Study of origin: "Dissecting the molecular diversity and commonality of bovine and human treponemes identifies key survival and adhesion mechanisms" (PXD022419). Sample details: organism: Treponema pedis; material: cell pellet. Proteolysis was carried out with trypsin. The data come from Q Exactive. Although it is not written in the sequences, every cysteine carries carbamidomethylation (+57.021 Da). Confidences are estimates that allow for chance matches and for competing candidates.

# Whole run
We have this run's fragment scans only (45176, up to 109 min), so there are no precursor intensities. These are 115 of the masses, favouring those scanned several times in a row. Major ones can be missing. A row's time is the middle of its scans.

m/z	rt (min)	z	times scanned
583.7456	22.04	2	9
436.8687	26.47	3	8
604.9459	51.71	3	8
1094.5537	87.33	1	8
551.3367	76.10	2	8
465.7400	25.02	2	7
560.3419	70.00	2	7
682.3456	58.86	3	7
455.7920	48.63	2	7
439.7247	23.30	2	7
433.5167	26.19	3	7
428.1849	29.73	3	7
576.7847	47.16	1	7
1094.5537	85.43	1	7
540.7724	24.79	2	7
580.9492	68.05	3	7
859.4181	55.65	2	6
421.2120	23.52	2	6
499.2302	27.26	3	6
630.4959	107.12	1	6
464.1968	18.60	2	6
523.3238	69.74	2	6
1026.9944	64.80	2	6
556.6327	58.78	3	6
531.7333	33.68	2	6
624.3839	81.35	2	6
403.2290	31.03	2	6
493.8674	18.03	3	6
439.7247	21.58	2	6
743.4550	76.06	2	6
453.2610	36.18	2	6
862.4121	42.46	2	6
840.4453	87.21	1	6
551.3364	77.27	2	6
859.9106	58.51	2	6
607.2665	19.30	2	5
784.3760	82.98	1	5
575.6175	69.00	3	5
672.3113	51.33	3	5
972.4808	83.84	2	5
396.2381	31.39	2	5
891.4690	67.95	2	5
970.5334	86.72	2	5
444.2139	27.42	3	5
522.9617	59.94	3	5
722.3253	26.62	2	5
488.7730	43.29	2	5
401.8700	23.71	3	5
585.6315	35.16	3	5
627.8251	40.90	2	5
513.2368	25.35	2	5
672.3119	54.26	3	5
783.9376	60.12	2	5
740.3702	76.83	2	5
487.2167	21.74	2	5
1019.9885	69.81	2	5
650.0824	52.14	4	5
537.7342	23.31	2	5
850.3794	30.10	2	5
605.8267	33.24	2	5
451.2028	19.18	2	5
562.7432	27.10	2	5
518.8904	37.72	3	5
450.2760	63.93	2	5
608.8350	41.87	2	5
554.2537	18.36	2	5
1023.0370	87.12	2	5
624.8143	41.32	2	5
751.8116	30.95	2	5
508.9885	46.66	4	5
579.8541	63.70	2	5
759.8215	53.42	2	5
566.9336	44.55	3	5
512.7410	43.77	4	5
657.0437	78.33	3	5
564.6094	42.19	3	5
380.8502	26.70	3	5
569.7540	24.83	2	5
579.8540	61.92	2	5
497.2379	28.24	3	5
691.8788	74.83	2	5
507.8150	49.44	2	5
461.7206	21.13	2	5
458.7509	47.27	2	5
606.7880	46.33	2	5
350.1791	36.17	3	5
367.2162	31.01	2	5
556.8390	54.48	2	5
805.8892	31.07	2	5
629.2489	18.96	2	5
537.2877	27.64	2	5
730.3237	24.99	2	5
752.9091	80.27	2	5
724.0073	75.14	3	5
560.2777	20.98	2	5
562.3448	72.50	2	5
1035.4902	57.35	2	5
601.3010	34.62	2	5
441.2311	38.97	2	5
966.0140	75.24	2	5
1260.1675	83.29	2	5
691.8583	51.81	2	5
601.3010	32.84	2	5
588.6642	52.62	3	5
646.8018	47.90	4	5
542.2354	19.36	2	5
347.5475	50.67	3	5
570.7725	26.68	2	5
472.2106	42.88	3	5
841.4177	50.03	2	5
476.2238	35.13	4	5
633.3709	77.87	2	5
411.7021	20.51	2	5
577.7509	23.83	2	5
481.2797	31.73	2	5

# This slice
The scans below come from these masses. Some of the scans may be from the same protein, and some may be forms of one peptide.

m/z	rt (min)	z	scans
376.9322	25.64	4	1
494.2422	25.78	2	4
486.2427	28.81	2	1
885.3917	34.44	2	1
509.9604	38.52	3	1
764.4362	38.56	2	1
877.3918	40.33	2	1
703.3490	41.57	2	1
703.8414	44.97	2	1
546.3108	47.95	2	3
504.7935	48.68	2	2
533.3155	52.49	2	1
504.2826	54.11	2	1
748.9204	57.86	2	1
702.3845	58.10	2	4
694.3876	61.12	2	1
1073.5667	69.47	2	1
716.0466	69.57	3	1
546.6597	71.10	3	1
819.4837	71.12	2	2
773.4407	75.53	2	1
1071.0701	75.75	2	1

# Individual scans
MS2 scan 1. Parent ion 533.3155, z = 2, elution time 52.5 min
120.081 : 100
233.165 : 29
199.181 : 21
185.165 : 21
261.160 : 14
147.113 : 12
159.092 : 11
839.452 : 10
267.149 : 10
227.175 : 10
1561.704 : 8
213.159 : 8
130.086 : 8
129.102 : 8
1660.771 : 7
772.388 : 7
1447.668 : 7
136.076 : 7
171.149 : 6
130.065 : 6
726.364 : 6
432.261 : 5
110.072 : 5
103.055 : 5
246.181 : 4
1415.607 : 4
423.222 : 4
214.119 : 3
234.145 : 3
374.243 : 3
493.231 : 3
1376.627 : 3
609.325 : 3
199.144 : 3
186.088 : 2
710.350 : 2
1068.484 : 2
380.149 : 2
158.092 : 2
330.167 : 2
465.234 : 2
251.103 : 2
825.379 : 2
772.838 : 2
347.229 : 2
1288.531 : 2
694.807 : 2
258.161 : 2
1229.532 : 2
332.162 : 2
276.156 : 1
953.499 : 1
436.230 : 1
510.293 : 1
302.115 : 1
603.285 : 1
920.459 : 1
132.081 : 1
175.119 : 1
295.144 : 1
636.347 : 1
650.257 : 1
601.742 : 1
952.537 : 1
ID: LLLTDYISK
Reliability: 99%
From: Uncharacterized protein (TPE_0156, S5ZJE0, Treponema pedis)
Annotated peaks:
ion	m/z
y1	147.11
y2	234.15
y3	347.23
y4	510.29
y6	726.36
y7	839.45
y8	952.54
b2	227.18
y1-H2O	129.10
y1-NH3	130.09
a2	199.18
Y immonium	136.08
Probable second peptide in the scan: FLLVVNAGNHDKDYDWVK, charge 4, m/z 534.03; its peaks: y2 246.18, b2 261.16, b3 374.24, y3 432.26, y5 710.35, y6 825.38, y11 1376.63, y12 1447.67, y13 1561.70, y14 1660.77

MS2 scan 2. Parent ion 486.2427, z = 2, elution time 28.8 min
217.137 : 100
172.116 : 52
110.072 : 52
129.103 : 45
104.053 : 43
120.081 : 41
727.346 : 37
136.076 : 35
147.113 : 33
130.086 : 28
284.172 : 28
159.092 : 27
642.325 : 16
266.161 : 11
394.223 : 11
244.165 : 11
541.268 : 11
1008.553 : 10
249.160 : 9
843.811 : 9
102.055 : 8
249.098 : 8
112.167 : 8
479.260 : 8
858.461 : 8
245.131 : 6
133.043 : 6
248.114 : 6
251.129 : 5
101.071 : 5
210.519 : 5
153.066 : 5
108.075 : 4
ID: MIWEQHK
Reliability: 95%
From: glutamate formimidoyltransferase (TPE_0827, S5ZYW3, Treponema pedis)
Annotated peaks:
ion	m/z
y1	147.11
y2	284.17
y4	541.27
y5	727.35
b2	245.13
y1-H2O	129.10
y1-NH3	130.09
y2-H2O	266.16
a2	217.14
Q immonium	101.07
E immonium	102.06
M immonium	104.05
H immonium	110.07
W immonium	159.09

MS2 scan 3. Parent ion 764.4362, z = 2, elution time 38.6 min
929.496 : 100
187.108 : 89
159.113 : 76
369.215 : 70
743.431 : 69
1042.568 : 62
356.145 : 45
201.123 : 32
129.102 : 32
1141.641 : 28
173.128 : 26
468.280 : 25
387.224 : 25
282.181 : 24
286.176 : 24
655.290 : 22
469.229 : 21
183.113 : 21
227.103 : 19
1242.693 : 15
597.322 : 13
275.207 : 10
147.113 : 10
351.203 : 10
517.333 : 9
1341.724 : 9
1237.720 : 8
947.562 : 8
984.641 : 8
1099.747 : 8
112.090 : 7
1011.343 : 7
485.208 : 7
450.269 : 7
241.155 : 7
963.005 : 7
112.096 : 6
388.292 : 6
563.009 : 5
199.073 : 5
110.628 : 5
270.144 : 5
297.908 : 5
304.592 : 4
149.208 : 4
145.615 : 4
ID: SVVTVIGEPEELKK
Reliability: 99%
From: glutamate formimidoyltransferase (TPE_0827, S5ZYW3, Treponema pedis)
Annotated peaks:
ion	m/z
y1	147.11
y2	275.21
y3	388.29
y4	517.33
y6	743.43
y8	929.50
y9	1042.57
y10	1141.64
y11	1242.69
b2	187.11
b3	286.18
b4	387.22
y1-H2O	129.10
b4-H2O	369.22
b5-H2O	468.28
a2	159.11
int VT-CO	173.13
int VT-H2O	183.11
int VT	201.12
int EP	227.10
int EPE	356.15
int PEEL	469.23
int PEELK	597.32

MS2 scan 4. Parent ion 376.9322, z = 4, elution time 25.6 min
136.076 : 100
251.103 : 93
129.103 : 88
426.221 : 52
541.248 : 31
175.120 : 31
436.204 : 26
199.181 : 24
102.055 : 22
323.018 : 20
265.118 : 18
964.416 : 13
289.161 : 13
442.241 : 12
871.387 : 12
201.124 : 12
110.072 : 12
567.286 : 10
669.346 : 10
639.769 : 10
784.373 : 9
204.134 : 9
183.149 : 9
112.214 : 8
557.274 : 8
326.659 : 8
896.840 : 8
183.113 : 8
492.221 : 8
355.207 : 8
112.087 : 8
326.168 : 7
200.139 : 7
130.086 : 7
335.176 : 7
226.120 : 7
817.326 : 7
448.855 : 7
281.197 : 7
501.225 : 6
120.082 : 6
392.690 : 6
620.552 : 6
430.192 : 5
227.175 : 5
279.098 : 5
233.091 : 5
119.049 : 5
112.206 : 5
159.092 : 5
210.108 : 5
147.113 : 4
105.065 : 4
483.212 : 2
ID: LLDYESDKDHNR
Reliability: 99%
From: glutamate formimidoyltransferase (TPE_0827, S5ZYW3, Treponema pedis)
Annotated peaks:
ion	m/z
y1	175.12
y2	289.16
y3	426.22
y4	541.25
y5	669.35
y5++	335.18
y6	784.37
y6++	392.69
y7++	436.20
y10++	639.77
b2	227.18
y5-H2O++	326.17
y5-NH3++	326.66
y8-NH3++	492.22
a2	199.18
int DY-CO	251.10
int DY	279.10
E immonium	102.06
H immonium	110.07
R-NH3 immonium	112.09
Y immonium	136.08

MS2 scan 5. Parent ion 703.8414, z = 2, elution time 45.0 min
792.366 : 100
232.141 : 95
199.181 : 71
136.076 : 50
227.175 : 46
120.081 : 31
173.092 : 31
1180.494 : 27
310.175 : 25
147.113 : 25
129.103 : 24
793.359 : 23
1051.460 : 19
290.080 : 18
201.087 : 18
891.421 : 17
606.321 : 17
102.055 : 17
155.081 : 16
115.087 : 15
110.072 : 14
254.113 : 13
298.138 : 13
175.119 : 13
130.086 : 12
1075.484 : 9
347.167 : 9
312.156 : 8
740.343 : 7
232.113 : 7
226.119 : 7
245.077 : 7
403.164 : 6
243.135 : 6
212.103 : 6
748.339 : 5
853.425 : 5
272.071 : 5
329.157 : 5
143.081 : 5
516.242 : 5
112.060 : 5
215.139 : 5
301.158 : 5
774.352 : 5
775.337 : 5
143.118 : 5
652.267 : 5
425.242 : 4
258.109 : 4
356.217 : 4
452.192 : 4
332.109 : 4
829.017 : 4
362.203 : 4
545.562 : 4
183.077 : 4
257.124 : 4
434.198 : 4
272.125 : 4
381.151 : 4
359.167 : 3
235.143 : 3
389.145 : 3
ID: IIECVPNFSN[Deamidated]GR
Reliability: 99%
From: glutamate formimidoyltransferase (TPE_0827, S5ZYW3, Treponema pedis)
Annotated peaks:
ion	m/z
y1	175.12
y2	232.14
y3	347.17
y4	434.20
y7	792.37
y8	891.42
y9	1051.46
y10	1180.49
b2	227.18
b3	356.22
b4	516.24
y3-H2O	329.16
y7-H2O	774.35
y7-NH3	775.34
a2	199.18
int PN	212.10
int IE-CO	215.14
int IE	243.14
int EC-H2O	272.07
int EC	290.08
int ECV	389.15
int IEC	403.16
E immonium	102.06
F immonium	120.08

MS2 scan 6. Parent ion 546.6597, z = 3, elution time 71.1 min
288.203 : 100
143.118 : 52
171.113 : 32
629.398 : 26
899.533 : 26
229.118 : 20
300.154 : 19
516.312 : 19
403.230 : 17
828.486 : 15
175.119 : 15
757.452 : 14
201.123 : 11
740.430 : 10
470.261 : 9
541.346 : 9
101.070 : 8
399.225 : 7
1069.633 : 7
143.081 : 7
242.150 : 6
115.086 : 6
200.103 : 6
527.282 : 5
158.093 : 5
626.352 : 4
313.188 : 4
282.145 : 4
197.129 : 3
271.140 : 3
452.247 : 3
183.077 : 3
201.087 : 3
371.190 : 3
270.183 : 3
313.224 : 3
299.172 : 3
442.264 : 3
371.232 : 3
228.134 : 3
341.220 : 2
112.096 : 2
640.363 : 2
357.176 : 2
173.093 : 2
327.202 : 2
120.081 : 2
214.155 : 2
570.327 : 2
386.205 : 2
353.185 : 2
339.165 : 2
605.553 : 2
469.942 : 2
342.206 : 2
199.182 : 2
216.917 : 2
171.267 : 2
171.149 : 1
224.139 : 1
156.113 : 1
ID: AVVEAVGIAAQLIDLR
Reliability: 99%
From: glutamate formimidoyltransferase (TPE_0827, S5ZYW3, Treponema pedis)
Annotated peaks:
ion	m/z
y1	175.12
y2	288.20
y3	403.23
y4	516.31
y5	629.40
y6	757.45
y7	828.49
y8	899.53
y10	1069.63
b2	171.11
b3	270.18
b4	399.23
b5	470.26
b7	626.35
y1-NH3	158.09
y3-NH3	386.21
y6-NH3	740.43
b5-H2O	452.25
a2	143.12
a5	442.26
int AA-CO	115.09
int AA	143.08
int EA-CO	173.09
int EA-H2O	183.08
int AQ	200.10
int EA	201.09
int VE-CO	201.12
int QL-CO	214.16
int AVG	228.13
int VE	229.12
int QL	242.15
int AAQ	271.14
int VEA-H2O	282.15
int VEA	300.15
int AQL	313.19
int AVGI	341.22
int EAVG	357.18
Q immonium	101.07

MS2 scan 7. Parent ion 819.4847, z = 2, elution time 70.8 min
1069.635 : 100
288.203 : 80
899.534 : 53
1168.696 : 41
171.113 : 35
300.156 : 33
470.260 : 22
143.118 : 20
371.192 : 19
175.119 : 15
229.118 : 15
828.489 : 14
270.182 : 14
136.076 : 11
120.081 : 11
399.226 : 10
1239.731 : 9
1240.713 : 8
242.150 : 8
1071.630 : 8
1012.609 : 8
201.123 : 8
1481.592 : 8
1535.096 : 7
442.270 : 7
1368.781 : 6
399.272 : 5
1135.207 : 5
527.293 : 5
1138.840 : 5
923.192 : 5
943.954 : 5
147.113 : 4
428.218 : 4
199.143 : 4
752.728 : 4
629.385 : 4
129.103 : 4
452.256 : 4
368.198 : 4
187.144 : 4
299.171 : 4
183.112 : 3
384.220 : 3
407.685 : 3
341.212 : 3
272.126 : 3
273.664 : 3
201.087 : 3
The same neutral mass as scan 6, in a different charge state and at about the same time. Shared peaks include that scan's b3, b4, b5, y1, y2, y7, y8 and y10.
ID: AVVEAVGIAAQLIDLR
Reliability: 99%
From: glutamate formimidoyltransferase (TPE_0827, S5ZYW3, Treponema pedis)
Annotated peaks:
ion	m/z
y1	175.12
y2	288.20
y7	828.49
y8	899.53
y9	1012.61
y10	1069.64
y11	1168.70
y12	1239.73
y13	1368.78
b2	171.11
b3	270.18
b4	399.23
b5	470.26
b5-H2O	452.26
a2	143.12
int VV	199.14
int EA	201.09
int VE-CO	201.12
int VE	229.12
int QL	242.15
int VEA	300.16

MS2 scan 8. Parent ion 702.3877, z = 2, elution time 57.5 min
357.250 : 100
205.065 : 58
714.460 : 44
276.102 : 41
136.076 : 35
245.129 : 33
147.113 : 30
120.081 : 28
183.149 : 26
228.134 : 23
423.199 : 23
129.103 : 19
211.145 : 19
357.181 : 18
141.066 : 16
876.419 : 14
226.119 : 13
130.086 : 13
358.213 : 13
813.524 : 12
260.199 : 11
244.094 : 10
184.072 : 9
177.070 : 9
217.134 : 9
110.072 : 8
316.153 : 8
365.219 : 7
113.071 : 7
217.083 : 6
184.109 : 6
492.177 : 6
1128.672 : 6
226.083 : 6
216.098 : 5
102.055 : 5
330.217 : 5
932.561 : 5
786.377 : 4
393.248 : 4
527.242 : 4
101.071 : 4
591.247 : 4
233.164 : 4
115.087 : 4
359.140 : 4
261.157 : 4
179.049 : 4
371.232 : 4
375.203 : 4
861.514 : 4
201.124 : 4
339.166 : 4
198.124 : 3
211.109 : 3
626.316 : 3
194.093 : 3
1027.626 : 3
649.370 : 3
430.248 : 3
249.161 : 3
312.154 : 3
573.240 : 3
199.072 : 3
ID: M[Oxidation]GATDVVPFIPIK
Reliability: 99%
From: glutamate formimidoyltransferase (TPE_0827, S5ZYW3, Treponema pedis)
Annotated peaks:
ion	m/z
y1	147.11
y2	260.20
y3	357.25
y6	714.46
y7	813.52
y9	1027.63
y10	1128.67
b2	205.07
b3	276.10
b5	492.18
b6	591.25
y1-H2O	129.10
y1-NH3	130.09
b2-CH4SO	141.07
b4-H2O	359.14
b6-H2O	573.24
b7-CH4SO	626.32
a2	177.07
int IP-CO	183.15
int TD-H2O	199.07
int IP	211.15
int TD	217.08
int PF-CO	217.13
int PF	245.13
int TDV	316.15
int PFI	358.21
F immonium	120.08

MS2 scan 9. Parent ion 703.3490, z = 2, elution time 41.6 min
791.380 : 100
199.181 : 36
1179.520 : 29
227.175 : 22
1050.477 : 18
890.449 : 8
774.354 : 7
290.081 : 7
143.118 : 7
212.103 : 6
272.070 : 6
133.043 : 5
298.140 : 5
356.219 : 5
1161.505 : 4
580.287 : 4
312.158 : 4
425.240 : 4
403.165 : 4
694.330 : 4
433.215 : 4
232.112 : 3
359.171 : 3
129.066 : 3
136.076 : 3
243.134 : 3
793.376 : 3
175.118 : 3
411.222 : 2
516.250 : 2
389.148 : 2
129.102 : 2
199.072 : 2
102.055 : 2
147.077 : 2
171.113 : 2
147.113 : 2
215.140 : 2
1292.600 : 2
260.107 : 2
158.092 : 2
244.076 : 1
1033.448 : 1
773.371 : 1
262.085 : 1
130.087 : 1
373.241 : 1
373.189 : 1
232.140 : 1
Relative to scan 5, the neutral mass is about 0.98 Da lighter. Recurring here: that scan's b2, b3, b4, y1 and y2. Shifted by that mass: scan 5's y4 to 433.22, y7 to 791.38, y8 to 890.45, y9 to 1050.48, y10 to 1179.52.
ID: IIECVPNFSNGR
Reliability: 99%
From: glutamate formimidoyltransferase (TPE_0827, S5ZYW3, Treponema pedis)
Annotated peaks:
ion	m/z
y1	175.12
y2	232.14
y4	433.22
y5	580.29
y6	694.33
y7	791.38
y8	890.45
y9	1050.48
y10	1179.52
y11	1292.60
b2	227.18
b3	356.22
b4	516.25
y1-NH3	158.09
y7-H2O	773.37
y7-NH3	774.35
y9-NH3	1033.45
y10-H2O	1161.51
a2	199.18
int PN	212.10
int IE-CO	215.14
int CV-CO	232.11
int IE	243.13
int CV	260.11
int EC-CO	262.09
int EC-H2O	272.07
int EC	290.08
int PNF	359.17
int ECV	389.15
int IEC	403.17
E immonium	102.06
C(cam) immonium	133.04

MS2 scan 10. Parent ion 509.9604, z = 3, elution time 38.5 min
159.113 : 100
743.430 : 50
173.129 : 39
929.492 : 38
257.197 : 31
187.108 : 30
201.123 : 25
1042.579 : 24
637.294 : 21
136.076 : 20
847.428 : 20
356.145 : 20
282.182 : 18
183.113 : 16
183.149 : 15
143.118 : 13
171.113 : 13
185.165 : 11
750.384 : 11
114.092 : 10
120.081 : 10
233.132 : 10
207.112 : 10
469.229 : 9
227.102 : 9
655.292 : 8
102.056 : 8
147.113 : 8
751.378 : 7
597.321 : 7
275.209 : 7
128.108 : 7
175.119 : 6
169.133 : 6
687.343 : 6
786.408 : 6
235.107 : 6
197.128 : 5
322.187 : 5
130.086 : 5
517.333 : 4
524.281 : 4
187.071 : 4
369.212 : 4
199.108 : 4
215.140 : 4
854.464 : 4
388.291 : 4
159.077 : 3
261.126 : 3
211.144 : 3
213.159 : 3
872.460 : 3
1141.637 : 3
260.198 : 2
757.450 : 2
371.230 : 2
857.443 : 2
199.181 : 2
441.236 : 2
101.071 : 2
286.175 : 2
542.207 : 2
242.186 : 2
Same neutral mass as scan 3, in a different charge state and at about the same time. The peaks in common include that scan's y1, y2, y3, y4, y6, y8, y9 and y10.
ID: SVVTVIGEPEELKK
Reliability: 99%
From: glutamate formimidoyltransferase (TPE_0827, S5ZYW3, Treponema pedis)
Annotated peaks:
ion	m/z
y1	147.11
y2	275.21
y3	388.29
y4	517.33
y6	743.43
y7	872.46
y8	929.49
y9	1042.58
y10	1141.64
b2	187.11
b3	286.18
y1-NH3	130.09
y2-H2O	257.20
y7-H2O	854.46
b4-H2O	369.21
a2	159.11
int EPE	356.15
int ELK	371.23
int PEEL	469.23
int PEELK	597.32
E immonium	102.06

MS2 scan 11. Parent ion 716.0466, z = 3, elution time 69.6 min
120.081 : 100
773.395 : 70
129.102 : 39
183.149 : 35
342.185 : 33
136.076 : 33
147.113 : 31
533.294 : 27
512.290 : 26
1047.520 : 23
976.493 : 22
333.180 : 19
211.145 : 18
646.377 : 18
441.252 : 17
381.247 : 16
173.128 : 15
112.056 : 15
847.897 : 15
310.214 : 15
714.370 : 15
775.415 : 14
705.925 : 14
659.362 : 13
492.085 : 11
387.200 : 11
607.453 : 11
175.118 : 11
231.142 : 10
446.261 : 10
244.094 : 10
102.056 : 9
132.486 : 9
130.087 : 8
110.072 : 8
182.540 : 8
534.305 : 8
ID: MPLVAFNVNLATNDLSIADK
Reliability: 99%
From: glutamate formimidoyltransferase (TPE_0827, S5ZYW3, Treponema pedis)
Annotated peaks:
ion	m/z
y1	147.11
y3	333.18
y4	446.26
y5	533.29
y6	646.38
y9	976.49
y10	1047.52
b3	342.19
b4	441.25
b5	512.29
b6	659.36
b7	773.40
y1-H2O	129.10
y1-NH3	130.09
int PL-CO	183.15
int PL	211.15
int PLV	310.21
int PLVA	381.25
F immonium	120.08

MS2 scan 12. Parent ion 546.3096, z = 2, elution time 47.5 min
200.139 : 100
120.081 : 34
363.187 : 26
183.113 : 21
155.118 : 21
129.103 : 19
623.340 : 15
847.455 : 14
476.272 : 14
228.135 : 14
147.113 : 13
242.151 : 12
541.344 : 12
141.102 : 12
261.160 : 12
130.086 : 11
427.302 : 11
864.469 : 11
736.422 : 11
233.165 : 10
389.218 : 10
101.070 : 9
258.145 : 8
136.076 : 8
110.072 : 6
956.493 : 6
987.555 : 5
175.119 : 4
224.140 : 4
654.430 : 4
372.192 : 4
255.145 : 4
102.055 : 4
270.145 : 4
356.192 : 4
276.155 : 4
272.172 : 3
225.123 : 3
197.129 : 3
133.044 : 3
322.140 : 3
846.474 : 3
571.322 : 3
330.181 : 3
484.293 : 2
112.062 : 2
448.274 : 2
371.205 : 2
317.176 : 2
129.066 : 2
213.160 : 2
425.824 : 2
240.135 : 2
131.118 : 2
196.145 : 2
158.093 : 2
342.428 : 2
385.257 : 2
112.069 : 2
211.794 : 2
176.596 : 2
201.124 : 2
ID: NIQLFLSEK
Reliability: 99%
From: Uncharacterized protein (TPE_0156, S5ZJE0, Treponema pedis)
Annotated peaks:
ion	m/z
y1	147.11
y2	276.16
y3	363.19
y4	476.27
y5	623.34
y6	736.42
y7	864.47
b2	228.14
b3	356.19
y1-H2O	129.10
y1-NH3	130.09
y2-H2O	258.15
y7-H2O	846.47
y7-NH3	847.46
a2	200.14
int LS-H2O	183.11
int LS	201.12
int LF-CO	233.17
int IQ	242.15
int LF	261.16
int QLF	389.22
Q immonium	101.07
E immonium	102.06
F immonium	120.08

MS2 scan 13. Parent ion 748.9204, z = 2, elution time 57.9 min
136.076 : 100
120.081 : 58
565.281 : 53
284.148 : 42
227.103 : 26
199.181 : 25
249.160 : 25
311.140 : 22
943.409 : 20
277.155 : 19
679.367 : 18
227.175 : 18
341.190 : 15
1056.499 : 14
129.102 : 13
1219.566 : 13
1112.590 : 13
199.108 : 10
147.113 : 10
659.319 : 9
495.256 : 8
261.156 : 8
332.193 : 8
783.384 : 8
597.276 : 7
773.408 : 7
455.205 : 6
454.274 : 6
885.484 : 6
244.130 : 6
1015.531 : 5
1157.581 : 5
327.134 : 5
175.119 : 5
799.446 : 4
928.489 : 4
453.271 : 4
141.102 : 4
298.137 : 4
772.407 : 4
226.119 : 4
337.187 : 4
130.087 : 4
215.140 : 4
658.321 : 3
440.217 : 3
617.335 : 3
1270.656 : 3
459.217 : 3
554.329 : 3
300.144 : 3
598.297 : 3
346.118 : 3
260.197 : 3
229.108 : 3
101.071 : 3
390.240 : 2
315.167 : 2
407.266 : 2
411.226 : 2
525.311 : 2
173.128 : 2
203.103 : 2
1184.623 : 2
ID: LILTQEGSTFFIK
Reliability: 99%
From: Uncharacterized protein (TPE_0156, S5ZJE0, Treponema pedis)
Annotated peaks:
ion	m/z
y1	147.11
y2	260.20
y3	407.27
y4	554.33
y7	799.45
y8	928.49
y10	1157.58
y11	1270.66
b2	227.18
y1-H2O	129.10
y1-NH3	130.09
y3-NH3	390.24
a2	199.18
Q immonium	101.07
F immonium	120.08
Probable second peptide in the scan: IYYICNAFFER, charge 2, m/z 748.36; its peaks: y1 175.12, b2 277.16, b3 440.22, y4 598.30, y6 783.38, y7 943.41, y8 1056.50, y9 1219.57

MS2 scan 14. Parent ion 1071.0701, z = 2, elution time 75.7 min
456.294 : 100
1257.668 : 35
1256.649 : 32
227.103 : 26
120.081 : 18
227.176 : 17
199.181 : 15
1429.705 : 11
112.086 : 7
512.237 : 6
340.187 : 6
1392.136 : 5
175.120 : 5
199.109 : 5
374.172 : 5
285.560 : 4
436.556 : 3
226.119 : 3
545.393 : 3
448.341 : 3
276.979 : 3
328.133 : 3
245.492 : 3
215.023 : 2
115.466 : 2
ID: ILFPELGDPQEALFDPAIR
Reliability: 60%
From: Uncharacterized protein (TPE_0156, S5ZJE0, Treponema pedis), if the peptide is right
Annotated peaks:
ion	m/z
y1	175.12
y4	456.29
y11	1256.65
b2	227.18
a2	199.18
int PE-CO	199.11
int PQ	226.12
int PE	227.10
int PEL	340.19
int FPE	374.17
int PELGD	512.24
R-NH3 immonium	112.09
F immonium	120.08

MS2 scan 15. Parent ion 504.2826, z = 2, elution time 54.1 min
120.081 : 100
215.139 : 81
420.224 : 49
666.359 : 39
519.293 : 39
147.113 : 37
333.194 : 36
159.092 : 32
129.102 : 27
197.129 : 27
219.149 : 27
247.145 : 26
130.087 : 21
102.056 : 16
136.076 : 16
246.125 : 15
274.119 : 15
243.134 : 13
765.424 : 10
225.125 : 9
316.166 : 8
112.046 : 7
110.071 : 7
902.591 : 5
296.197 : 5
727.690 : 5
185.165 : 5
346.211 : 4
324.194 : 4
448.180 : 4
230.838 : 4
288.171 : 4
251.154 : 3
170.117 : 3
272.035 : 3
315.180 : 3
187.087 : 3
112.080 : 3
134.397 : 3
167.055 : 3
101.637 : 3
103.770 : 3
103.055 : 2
ID: ELVFVSWK
Reliability: 99%
From: Uncharacterized protein (TPE_0156, S5ZJE0, Treponema pedis)
Annotated peaks:
ion	m/z
y1	147.11
y2	333.19
y3	420.22
y4	519.29
y5	666.36
y6	765.42
b2	243.13
y1-H2O	129.10
y1-NH3	130.09
y2-H2O	315.18
y2-NH3	316.17
b2-H2O	225.13
b3-H2O	324.19
a1	102.06
a2	215.14
int VF-CO	219.15
int SW-CO	246.13
int VF	247.15
int SW	274.12
int VFV	346.21
F immonium	120.08
W immonium	159.09

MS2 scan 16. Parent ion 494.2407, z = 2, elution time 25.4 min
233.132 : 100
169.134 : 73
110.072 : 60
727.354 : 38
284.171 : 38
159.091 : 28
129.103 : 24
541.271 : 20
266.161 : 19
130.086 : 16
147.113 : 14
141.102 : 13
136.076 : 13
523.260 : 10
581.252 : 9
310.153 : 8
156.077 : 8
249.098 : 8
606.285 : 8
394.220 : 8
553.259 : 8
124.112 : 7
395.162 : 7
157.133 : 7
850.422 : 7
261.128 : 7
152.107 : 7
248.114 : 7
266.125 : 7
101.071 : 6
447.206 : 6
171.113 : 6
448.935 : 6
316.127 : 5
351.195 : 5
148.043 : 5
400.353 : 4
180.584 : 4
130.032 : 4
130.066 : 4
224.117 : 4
Relative to scan 2, this peptide measures about 16.00 Da heavier. The peaks in common include scan 2's y1, y2, y4 and y5. Shifted by that mass: scan 2's b2 to 261.13.
ID: M[Oxidation]IWEQHK
Reliability: 99%
From: glutamate formimidoyltransferase (TPE_0827, S5ZYW3, Treponema pedis)
Annotated peaks:
ion	m/z
y1	147.11
y2	284.17
y4	541.27
y5	727.35
b2	261.13
b3	447.21
y1-H2O	129.10
y1-NH3	130.09
y2-H2O	266.16
y3-H2O	394.22
y4-H2O	523.26
a2	233.13
int QH	266.13
int WE	316.13
Q immonium	101.07
H immonium	110.07
W immonium	159.09

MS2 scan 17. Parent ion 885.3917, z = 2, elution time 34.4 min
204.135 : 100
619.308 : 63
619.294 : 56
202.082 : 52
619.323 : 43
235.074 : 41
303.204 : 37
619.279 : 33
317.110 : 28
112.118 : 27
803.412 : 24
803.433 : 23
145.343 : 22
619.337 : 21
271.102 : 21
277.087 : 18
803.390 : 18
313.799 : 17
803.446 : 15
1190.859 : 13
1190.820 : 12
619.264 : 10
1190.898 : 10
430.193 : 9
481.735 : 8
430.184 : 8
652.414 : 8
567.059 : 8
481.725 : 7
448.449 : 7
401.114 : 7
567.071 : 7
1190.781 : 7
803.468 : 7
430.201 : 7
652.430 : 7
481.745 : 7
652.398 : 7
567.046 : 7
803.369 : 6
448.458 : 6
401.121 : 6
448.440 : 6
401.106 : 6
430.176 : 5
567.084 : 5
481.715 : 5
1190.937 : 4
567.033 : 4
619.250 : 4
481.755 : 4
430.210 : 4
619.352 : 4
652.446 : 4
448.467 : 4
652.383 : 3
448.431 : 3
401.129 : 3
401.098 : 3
ID: NSSM[Oxidation]EECIAISNDVGK
Reliability: 90%
From: glutamate formimidoyltransferase (TPE_0827, S5ZYW3, Treponema pedis)
Annotated peaks:
ion	m/z
y2	204.14
y3	303.20
y6	619.31
y8	803.43
b2	202.08
b3-H2O	271.10
int SND	317.11
int ISND	430.19

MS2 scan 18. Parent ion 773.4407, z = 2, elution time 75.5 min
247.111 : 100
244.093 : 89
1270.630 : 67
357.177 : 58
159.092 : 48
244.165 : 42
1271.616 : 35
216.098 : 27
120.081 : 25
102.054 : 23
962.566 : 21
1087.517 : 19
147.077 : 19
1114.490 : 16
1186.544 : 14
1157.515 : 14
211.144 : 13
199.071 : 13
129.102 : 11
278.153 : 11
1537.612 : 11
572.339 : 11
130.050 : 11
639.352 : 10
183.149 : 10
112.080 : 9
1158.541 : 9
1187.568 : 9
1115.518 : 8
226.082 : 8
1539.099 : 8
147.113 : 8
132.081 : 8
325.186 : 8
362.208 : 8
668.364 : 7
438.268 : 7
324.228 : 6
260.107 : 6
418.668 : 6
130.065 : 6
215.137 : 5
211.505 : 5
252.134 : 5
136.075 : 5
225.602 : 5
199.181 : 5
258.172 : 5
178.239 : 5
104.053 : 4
ID: NEILNPLITFIMK
Reliability: 99%
From: Uncharacterized protein (TPE_0156, S5ZJE0, Treponema pedis)
Annotated peaks:
ion	m/z
y1	147.11
y2	278.15
y5	639.35
y8	962.57
b2	244.09
b3	357.18
y1-H2O	129.10
b2-H2O	226.08
a2	216.10
int PLI	324.23
int LNP	325.19
int ITF	362.21
int ILNP	438.27
E immonium	102.05
M immonium	104.05
F immonium	120.08

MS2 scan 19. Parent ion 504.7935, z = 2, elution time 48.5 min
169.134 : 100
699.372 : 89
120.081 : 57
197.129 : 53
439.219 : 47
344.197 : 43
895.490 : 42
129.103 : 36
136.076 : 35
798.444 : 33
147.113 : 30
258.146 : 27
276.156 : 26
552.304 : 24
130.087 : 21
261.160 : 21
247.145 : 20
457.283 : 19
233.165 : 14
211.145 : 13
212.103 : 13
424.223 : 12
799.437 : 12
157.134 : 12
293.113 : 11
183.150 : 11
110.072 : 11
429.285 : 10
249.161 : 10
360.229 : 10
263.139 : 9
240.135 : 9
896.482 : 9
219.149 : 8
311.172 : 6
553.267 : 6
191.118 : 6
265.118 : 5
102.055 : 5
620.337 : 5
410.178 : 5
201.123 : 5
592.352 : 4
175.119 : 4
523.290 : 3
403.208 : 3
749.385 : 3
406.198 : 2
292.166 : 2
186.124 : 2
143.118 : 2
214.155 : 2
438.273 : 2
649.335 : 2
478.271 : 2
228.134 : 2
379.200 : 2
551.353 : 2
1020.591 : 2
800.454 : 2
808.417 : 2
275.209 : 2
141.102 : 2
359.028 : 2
ID: IPVFLYEK
Reliability: 99%
From: glutamate formimidoyltransferase (TPE_0827, S5ZYW3, Treponema pedis)
Annotated peaks:
ion	m/z
y1	147.11
y2	276.16
y3	439.22
y4	552.30
y5	699.37
y6	798.44
y7	895.49
b2	211.15
b4	457.28
y1-H2O	129.10
y1-NH3	130.09
y2-H2O	258.15
a2	183.15
a4	429.29
int PV-CO	169.13
int PV	197.13
int VF-CO	219.15
int FL-CO	233.17
int VF	247.15
int FL	261.16
int YE-CO	265.12
int YE	293.11
int PVF	344.20
int VFL	360.23
int LYE	406.20
int FLY	424.22
int VFLY	523.29
int FLYE	553.27
int PVFLYE	749.39
E immonium	102.06
F immonium	120.08
Y immonium	136.08

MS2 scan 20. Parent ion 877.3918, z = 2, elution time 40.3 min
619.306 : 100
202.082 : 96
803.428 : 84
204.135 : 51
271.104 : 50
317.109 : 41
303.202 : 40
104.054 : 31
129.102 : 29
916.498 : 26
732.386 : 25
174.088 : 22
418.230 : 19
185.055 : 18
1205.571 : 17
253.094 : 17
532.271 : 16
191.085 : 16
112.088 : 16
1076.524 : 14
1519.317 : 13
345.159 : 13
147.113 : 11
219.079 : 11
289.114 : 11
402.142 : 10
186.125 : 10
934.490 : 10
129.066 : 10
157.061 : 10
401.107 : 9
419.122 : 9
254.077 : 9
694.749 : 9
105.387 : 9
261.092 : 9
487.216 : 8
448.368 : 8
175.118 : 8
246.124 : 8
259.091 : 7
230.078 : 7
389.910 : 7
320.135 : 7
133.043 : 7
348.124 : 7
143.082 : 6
Against scan 17, the neutral mass is about 16.00 Da lighter. The peaks in common include scan 17's b2, y2, y3, y6 and y8.
ID: NSSMEECIAISNDVGK
Reliability: 99%
From: glutamate formimidoyltransferase (TPE_0827, S5ZYW3, Treponema pedis)
Annotated peaks:
ion	m/z
y1	147.11
y2	204.14
y3	303.20
y4	418.23
y5	532.27
y6	619.31
y7	732.39
y8	803.43
y9	916.50
y10	1076.52
y11	1205.57
b2	202.08
b3	289.11
y1-H2O	129.10
y2-H2O	186.13
b2-NH3	185.06
b3-H2O	271.10
b4-H2O	402.14
a2	174.09
int SM-CO	191.09
int SM	219.08
int ND	230.08
int EE	259.09
int ME	261.09
int SND	317.11
int CIA	345.16
int SME	348.12
int EEC	419.12
M immonium	104.05
C(cam) immonium	133.04

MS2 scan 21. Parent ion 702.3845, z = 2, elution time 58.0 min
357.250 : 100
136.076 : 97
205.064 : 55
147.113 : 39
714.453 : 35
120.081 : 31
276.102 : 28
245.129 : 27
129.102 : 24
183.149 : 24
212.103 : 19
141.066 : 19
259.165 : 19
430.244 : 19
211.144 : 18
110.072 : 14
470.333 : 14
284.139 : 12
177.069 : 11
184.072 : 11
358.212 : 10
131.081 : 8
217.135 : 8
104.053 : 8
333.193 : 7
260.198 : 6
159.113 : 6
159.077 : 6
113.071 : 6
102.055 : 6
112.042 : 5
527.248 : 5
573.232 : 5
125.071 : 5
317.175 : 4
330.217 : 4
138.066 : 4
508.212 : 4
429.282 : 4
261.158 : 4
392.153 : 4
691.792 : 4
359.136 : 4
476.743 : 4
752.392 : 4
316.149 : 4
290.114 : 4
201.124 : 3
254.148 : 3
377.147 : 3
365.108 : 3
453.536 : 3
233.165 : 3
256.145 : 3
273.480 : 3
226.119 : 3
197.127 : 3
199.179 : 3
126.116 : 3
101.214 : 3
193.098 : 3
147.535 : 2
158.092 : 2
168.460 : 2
The same precursor as scan 8. Shared peaks include that scan's b2, b3, y1, y2, y3 and y6.
ID: M[Oxidation]GATDVVPFIPIK
Reliability: 99%
From: glutamate formimidoyltransferase (TPE_0827, S5ZYW3, Treponema pedis)
Annotated peaks:
ion	m/z
y1	147.11
y2	260.20
y3	357.25
y4	470.33
y6	714.45
b2	205.06
b3	276.10
b4	377.15
y1-H2O	129.10
b2-CH4SO	141.07
b3-CH4SO	212.10
b4-H2O	359.14
b6-CH4SO	527.25
b6-H2O	573.23
a2	177.07
int IP-CO	183.15
int VP	197.13
int IP	211.14
int PF-CO	217.14
int FI-CO	233.17
int PF	245.13
int FI	261.16
int TDV	316.15
int PFI	358.21
M immonium	104.05
F immonium	120.08

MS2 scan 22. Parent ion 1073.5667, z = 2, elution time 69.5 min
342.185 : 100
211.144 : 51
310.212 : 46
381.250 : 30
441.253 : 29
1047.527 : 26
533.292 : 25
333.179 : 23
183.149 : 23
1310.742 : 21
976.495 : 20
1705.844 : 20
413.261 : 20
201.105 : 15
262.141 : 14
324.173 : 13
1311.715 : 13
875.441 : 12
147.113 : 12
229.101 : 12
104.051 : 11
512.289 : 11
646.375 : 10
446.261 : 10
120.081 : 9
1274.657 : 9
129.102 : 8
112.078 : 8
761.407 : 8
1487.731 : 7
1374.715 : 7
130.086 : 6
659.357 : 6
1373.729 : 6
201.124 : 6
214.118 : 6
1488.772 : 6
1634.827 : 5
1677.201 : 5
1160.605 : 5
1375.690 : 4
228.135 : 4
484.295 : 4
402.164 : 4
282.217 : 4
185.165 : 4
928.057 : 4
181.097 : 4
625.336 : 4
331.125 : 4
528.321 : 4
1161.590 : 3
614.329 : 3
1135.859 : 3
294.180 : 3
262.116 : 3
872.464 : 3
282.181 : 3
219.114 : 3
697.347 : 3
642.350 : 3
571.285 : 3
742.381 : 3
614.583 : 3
Same neutral mass as scan 11, in a different charge state and at about the same time. Recurring here: that scan's b6, y1, y3, y4, y5, y6, y9 and y10.
ID: MPLVAFNVNLATNDLSIADK
Reliability: 99%
From: glutamate formimidoyltransferase (TPE_0827, S5ZYW3, Treponema pedis)
Annotated peaks:
ion	m/z
y1	147.11
y2	262.14
y3	333.18
y4	446.26
y5	533.29
y6	646.38
y7	761.41
y8	875.44
y9	976.50
y10	1047.53
y11	1160.61
y12	1274.66
y13	1373.73
y15	1634.83
b2	229.10
b3	342.19
b4	441.25
b5	512.29
b6	659.36
b8	872.46
y1-H2O	129.10
y1-NH3	130.09
b3-H2O	324.17
a2	201.11
a4	413.26
a5	484.30
int PL-CO	183.15
int LS	201.12
int PL	211.14
int NV	214.12
int AF	219.11
int NL	228.14
int FN	262.12
int PLV	310.21
int TND	331.13
int PLVA	381.25
int ATND	402.16
int PLVAF	528.32
M immonium	104.05
F immonium	120.08

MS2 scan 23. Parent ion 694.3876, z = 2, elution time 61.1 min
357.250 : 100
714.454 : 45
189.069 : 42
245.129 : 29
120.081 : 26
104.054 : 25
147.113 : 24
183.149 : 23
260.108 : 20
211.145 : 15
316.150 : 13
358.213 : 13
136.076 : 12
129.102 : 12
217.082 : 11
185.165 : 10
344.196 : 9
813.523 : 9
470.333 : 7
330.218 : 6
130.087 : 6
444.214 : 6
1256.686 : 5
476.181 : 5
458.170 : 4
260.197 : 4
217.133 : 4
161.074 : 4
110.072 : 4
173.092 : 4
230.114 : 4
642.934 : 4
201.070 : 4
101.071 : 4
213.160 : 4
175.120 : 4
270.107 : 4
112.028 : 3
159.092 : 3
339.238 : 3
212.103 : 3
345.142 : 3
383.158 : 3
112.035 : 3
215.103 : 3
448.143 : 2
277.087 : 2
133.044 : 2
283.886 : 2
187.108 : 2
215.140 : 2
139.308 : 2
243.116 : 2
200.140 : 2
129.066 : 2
Compared with scan 21, the neutral mass is about 15.99 Da lighter. Recurring here: scan 21's y1, y2, y3, y4 and y6. Shifted by that mass: that scan's b2 to 189.07, b3 to 260.11.
ID: MGATDVVPFIPIK
Reliability: 99%
From: glutamate formimidoyltransferase (TPE_0827, S5ZYW3, Treponema pedis)
Annotated peaks:
ion	m/z
y1	147.11
y2	260.20
y3	357.25
y4	470.33
y6	714.45
y7	813.52
b2	189.07
b3	260.11
b5	476.18
y1-H2O	129.10
y1-NH3	130.09
y3-H2O	339.24
b5-H2O	458.17
a2	161.07
int GA-CO	101.07
int GA	129.07
int AT	173.09
int IP-CO	183.15
int DV-CO	187.11
int IP	211.15
int GAT-H2O	212.10
int DV	215.10
int TD	217.08
int PF-CO	217.13
int GAT	230.11
int PF	245.13
int TDV	316.15
int VPF	344.20
int GATD	345.14
int PFI	358.21
M immonium	104.05
F immonium	120.08

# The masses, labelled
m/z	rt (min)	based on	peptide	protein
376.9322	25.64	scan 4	LLDYESDKDHNR	glutamate formimidoyltransferase (S5ZYW3)
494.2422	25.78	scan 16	M[Oxidation]IWEQHK	glutamate formimidoyltransferase (S5ZYW3)
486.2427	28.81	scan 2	MIWEQHK	glutamate formimidoyltransferase (S5ZYW3)
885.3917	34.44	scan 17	NSSM[Oxidation]EECIAISNDVGK	glutamate formimidoyltransferase (S5ZYW3)
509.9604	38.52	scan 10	SVVTVIGEPEELKK	glutamate formimidoyltransferase (S5ZYW3)
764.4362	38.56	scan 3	SVVTVIGEPEELKK	glutamate formimidoyltransferase (S5ZYW3)
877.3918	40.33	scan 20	NSSMEECIAISNDVGK	glutamate formimidoyltransferase (S5ZYW3)
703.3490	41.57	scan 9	IIECVPNFSNGR	glutamate formimidoyltransferase (S5ZYW3)
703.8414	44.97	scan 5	IIECVPNFSN[Deamidated]GR	glutamate formimidoyltransferase (S5ZYW3)
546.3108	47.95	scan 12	NIQLFLSEK	Uncharacterized protein (S5ZJE0)
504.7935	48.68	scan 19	IPVFLYEK	glutamate formimidoyltransferase (S5ZYW3)
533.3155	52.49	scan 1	LLLTDYISK	Uncharacterized protein (S5ZJE0)
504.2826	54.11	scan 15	ELVFVSWK	Uncharacterized protein (S5ZJE0)
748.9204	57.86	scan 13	LILTQEGSTFFIK	Uncharacterized protein (S5ZJE0)
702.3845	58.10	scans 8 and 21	M[Oxidation]GATDVVPFIPIK	glutamate formimidoyltransferase (S5ZYW3)
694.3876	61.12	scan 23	MGATDVVPFIPIK	glutamate formimidoyltransferase (S5ZYW3)
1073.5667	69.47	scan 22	MPLVAFNVNLATNDLSIADK	glutamate formimidoyltransferase (S5ZYW3)
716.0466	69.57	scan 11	MPLVAFNVNLATNDLSIADK	glutamate formimidoyltransferase (S5ZYW3)
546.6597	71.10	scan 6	AVVEAVGIAAQLIDLR	glutamate formimidoyltransferase (S5ZYW3)
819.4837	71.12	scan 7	AVVEAVGIAAQLIDLR	glutamate formimidoyltransferase (S5ZYW3)
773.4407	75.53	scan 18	NEILNPLITFIMK	Uncharacterized protein (S5ZJE0)
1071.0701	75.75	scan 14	ILFPELGDPQEALFDPAIR (uncertain)	Uncharacterized protein (S5ZJE0), if the peptide is right

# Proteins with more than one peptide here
- Scans 1, 12, 13, 15 and 18: 5 peptides of Uncharacterized protein (TPE_0156, S5ZJE0, Treponema pedis). These scans cover residues 31-43, 75-83, 167-179, 189-197 and 295-302 of its 401 residues. Scan 14 may belong here too.
- Scans 2, 3, 4, 5, 6, 7, 8, 9, 10, 11, 16, 17, 19, 20, 21, 22 and 23: 9 peptides of glutamate formimidoyltransferase (TPE_0827, S5ZYW3, Treponema pedis). These scans cover residues 4-15, 35-76, 85-128 and 180-199 of its 298 residues.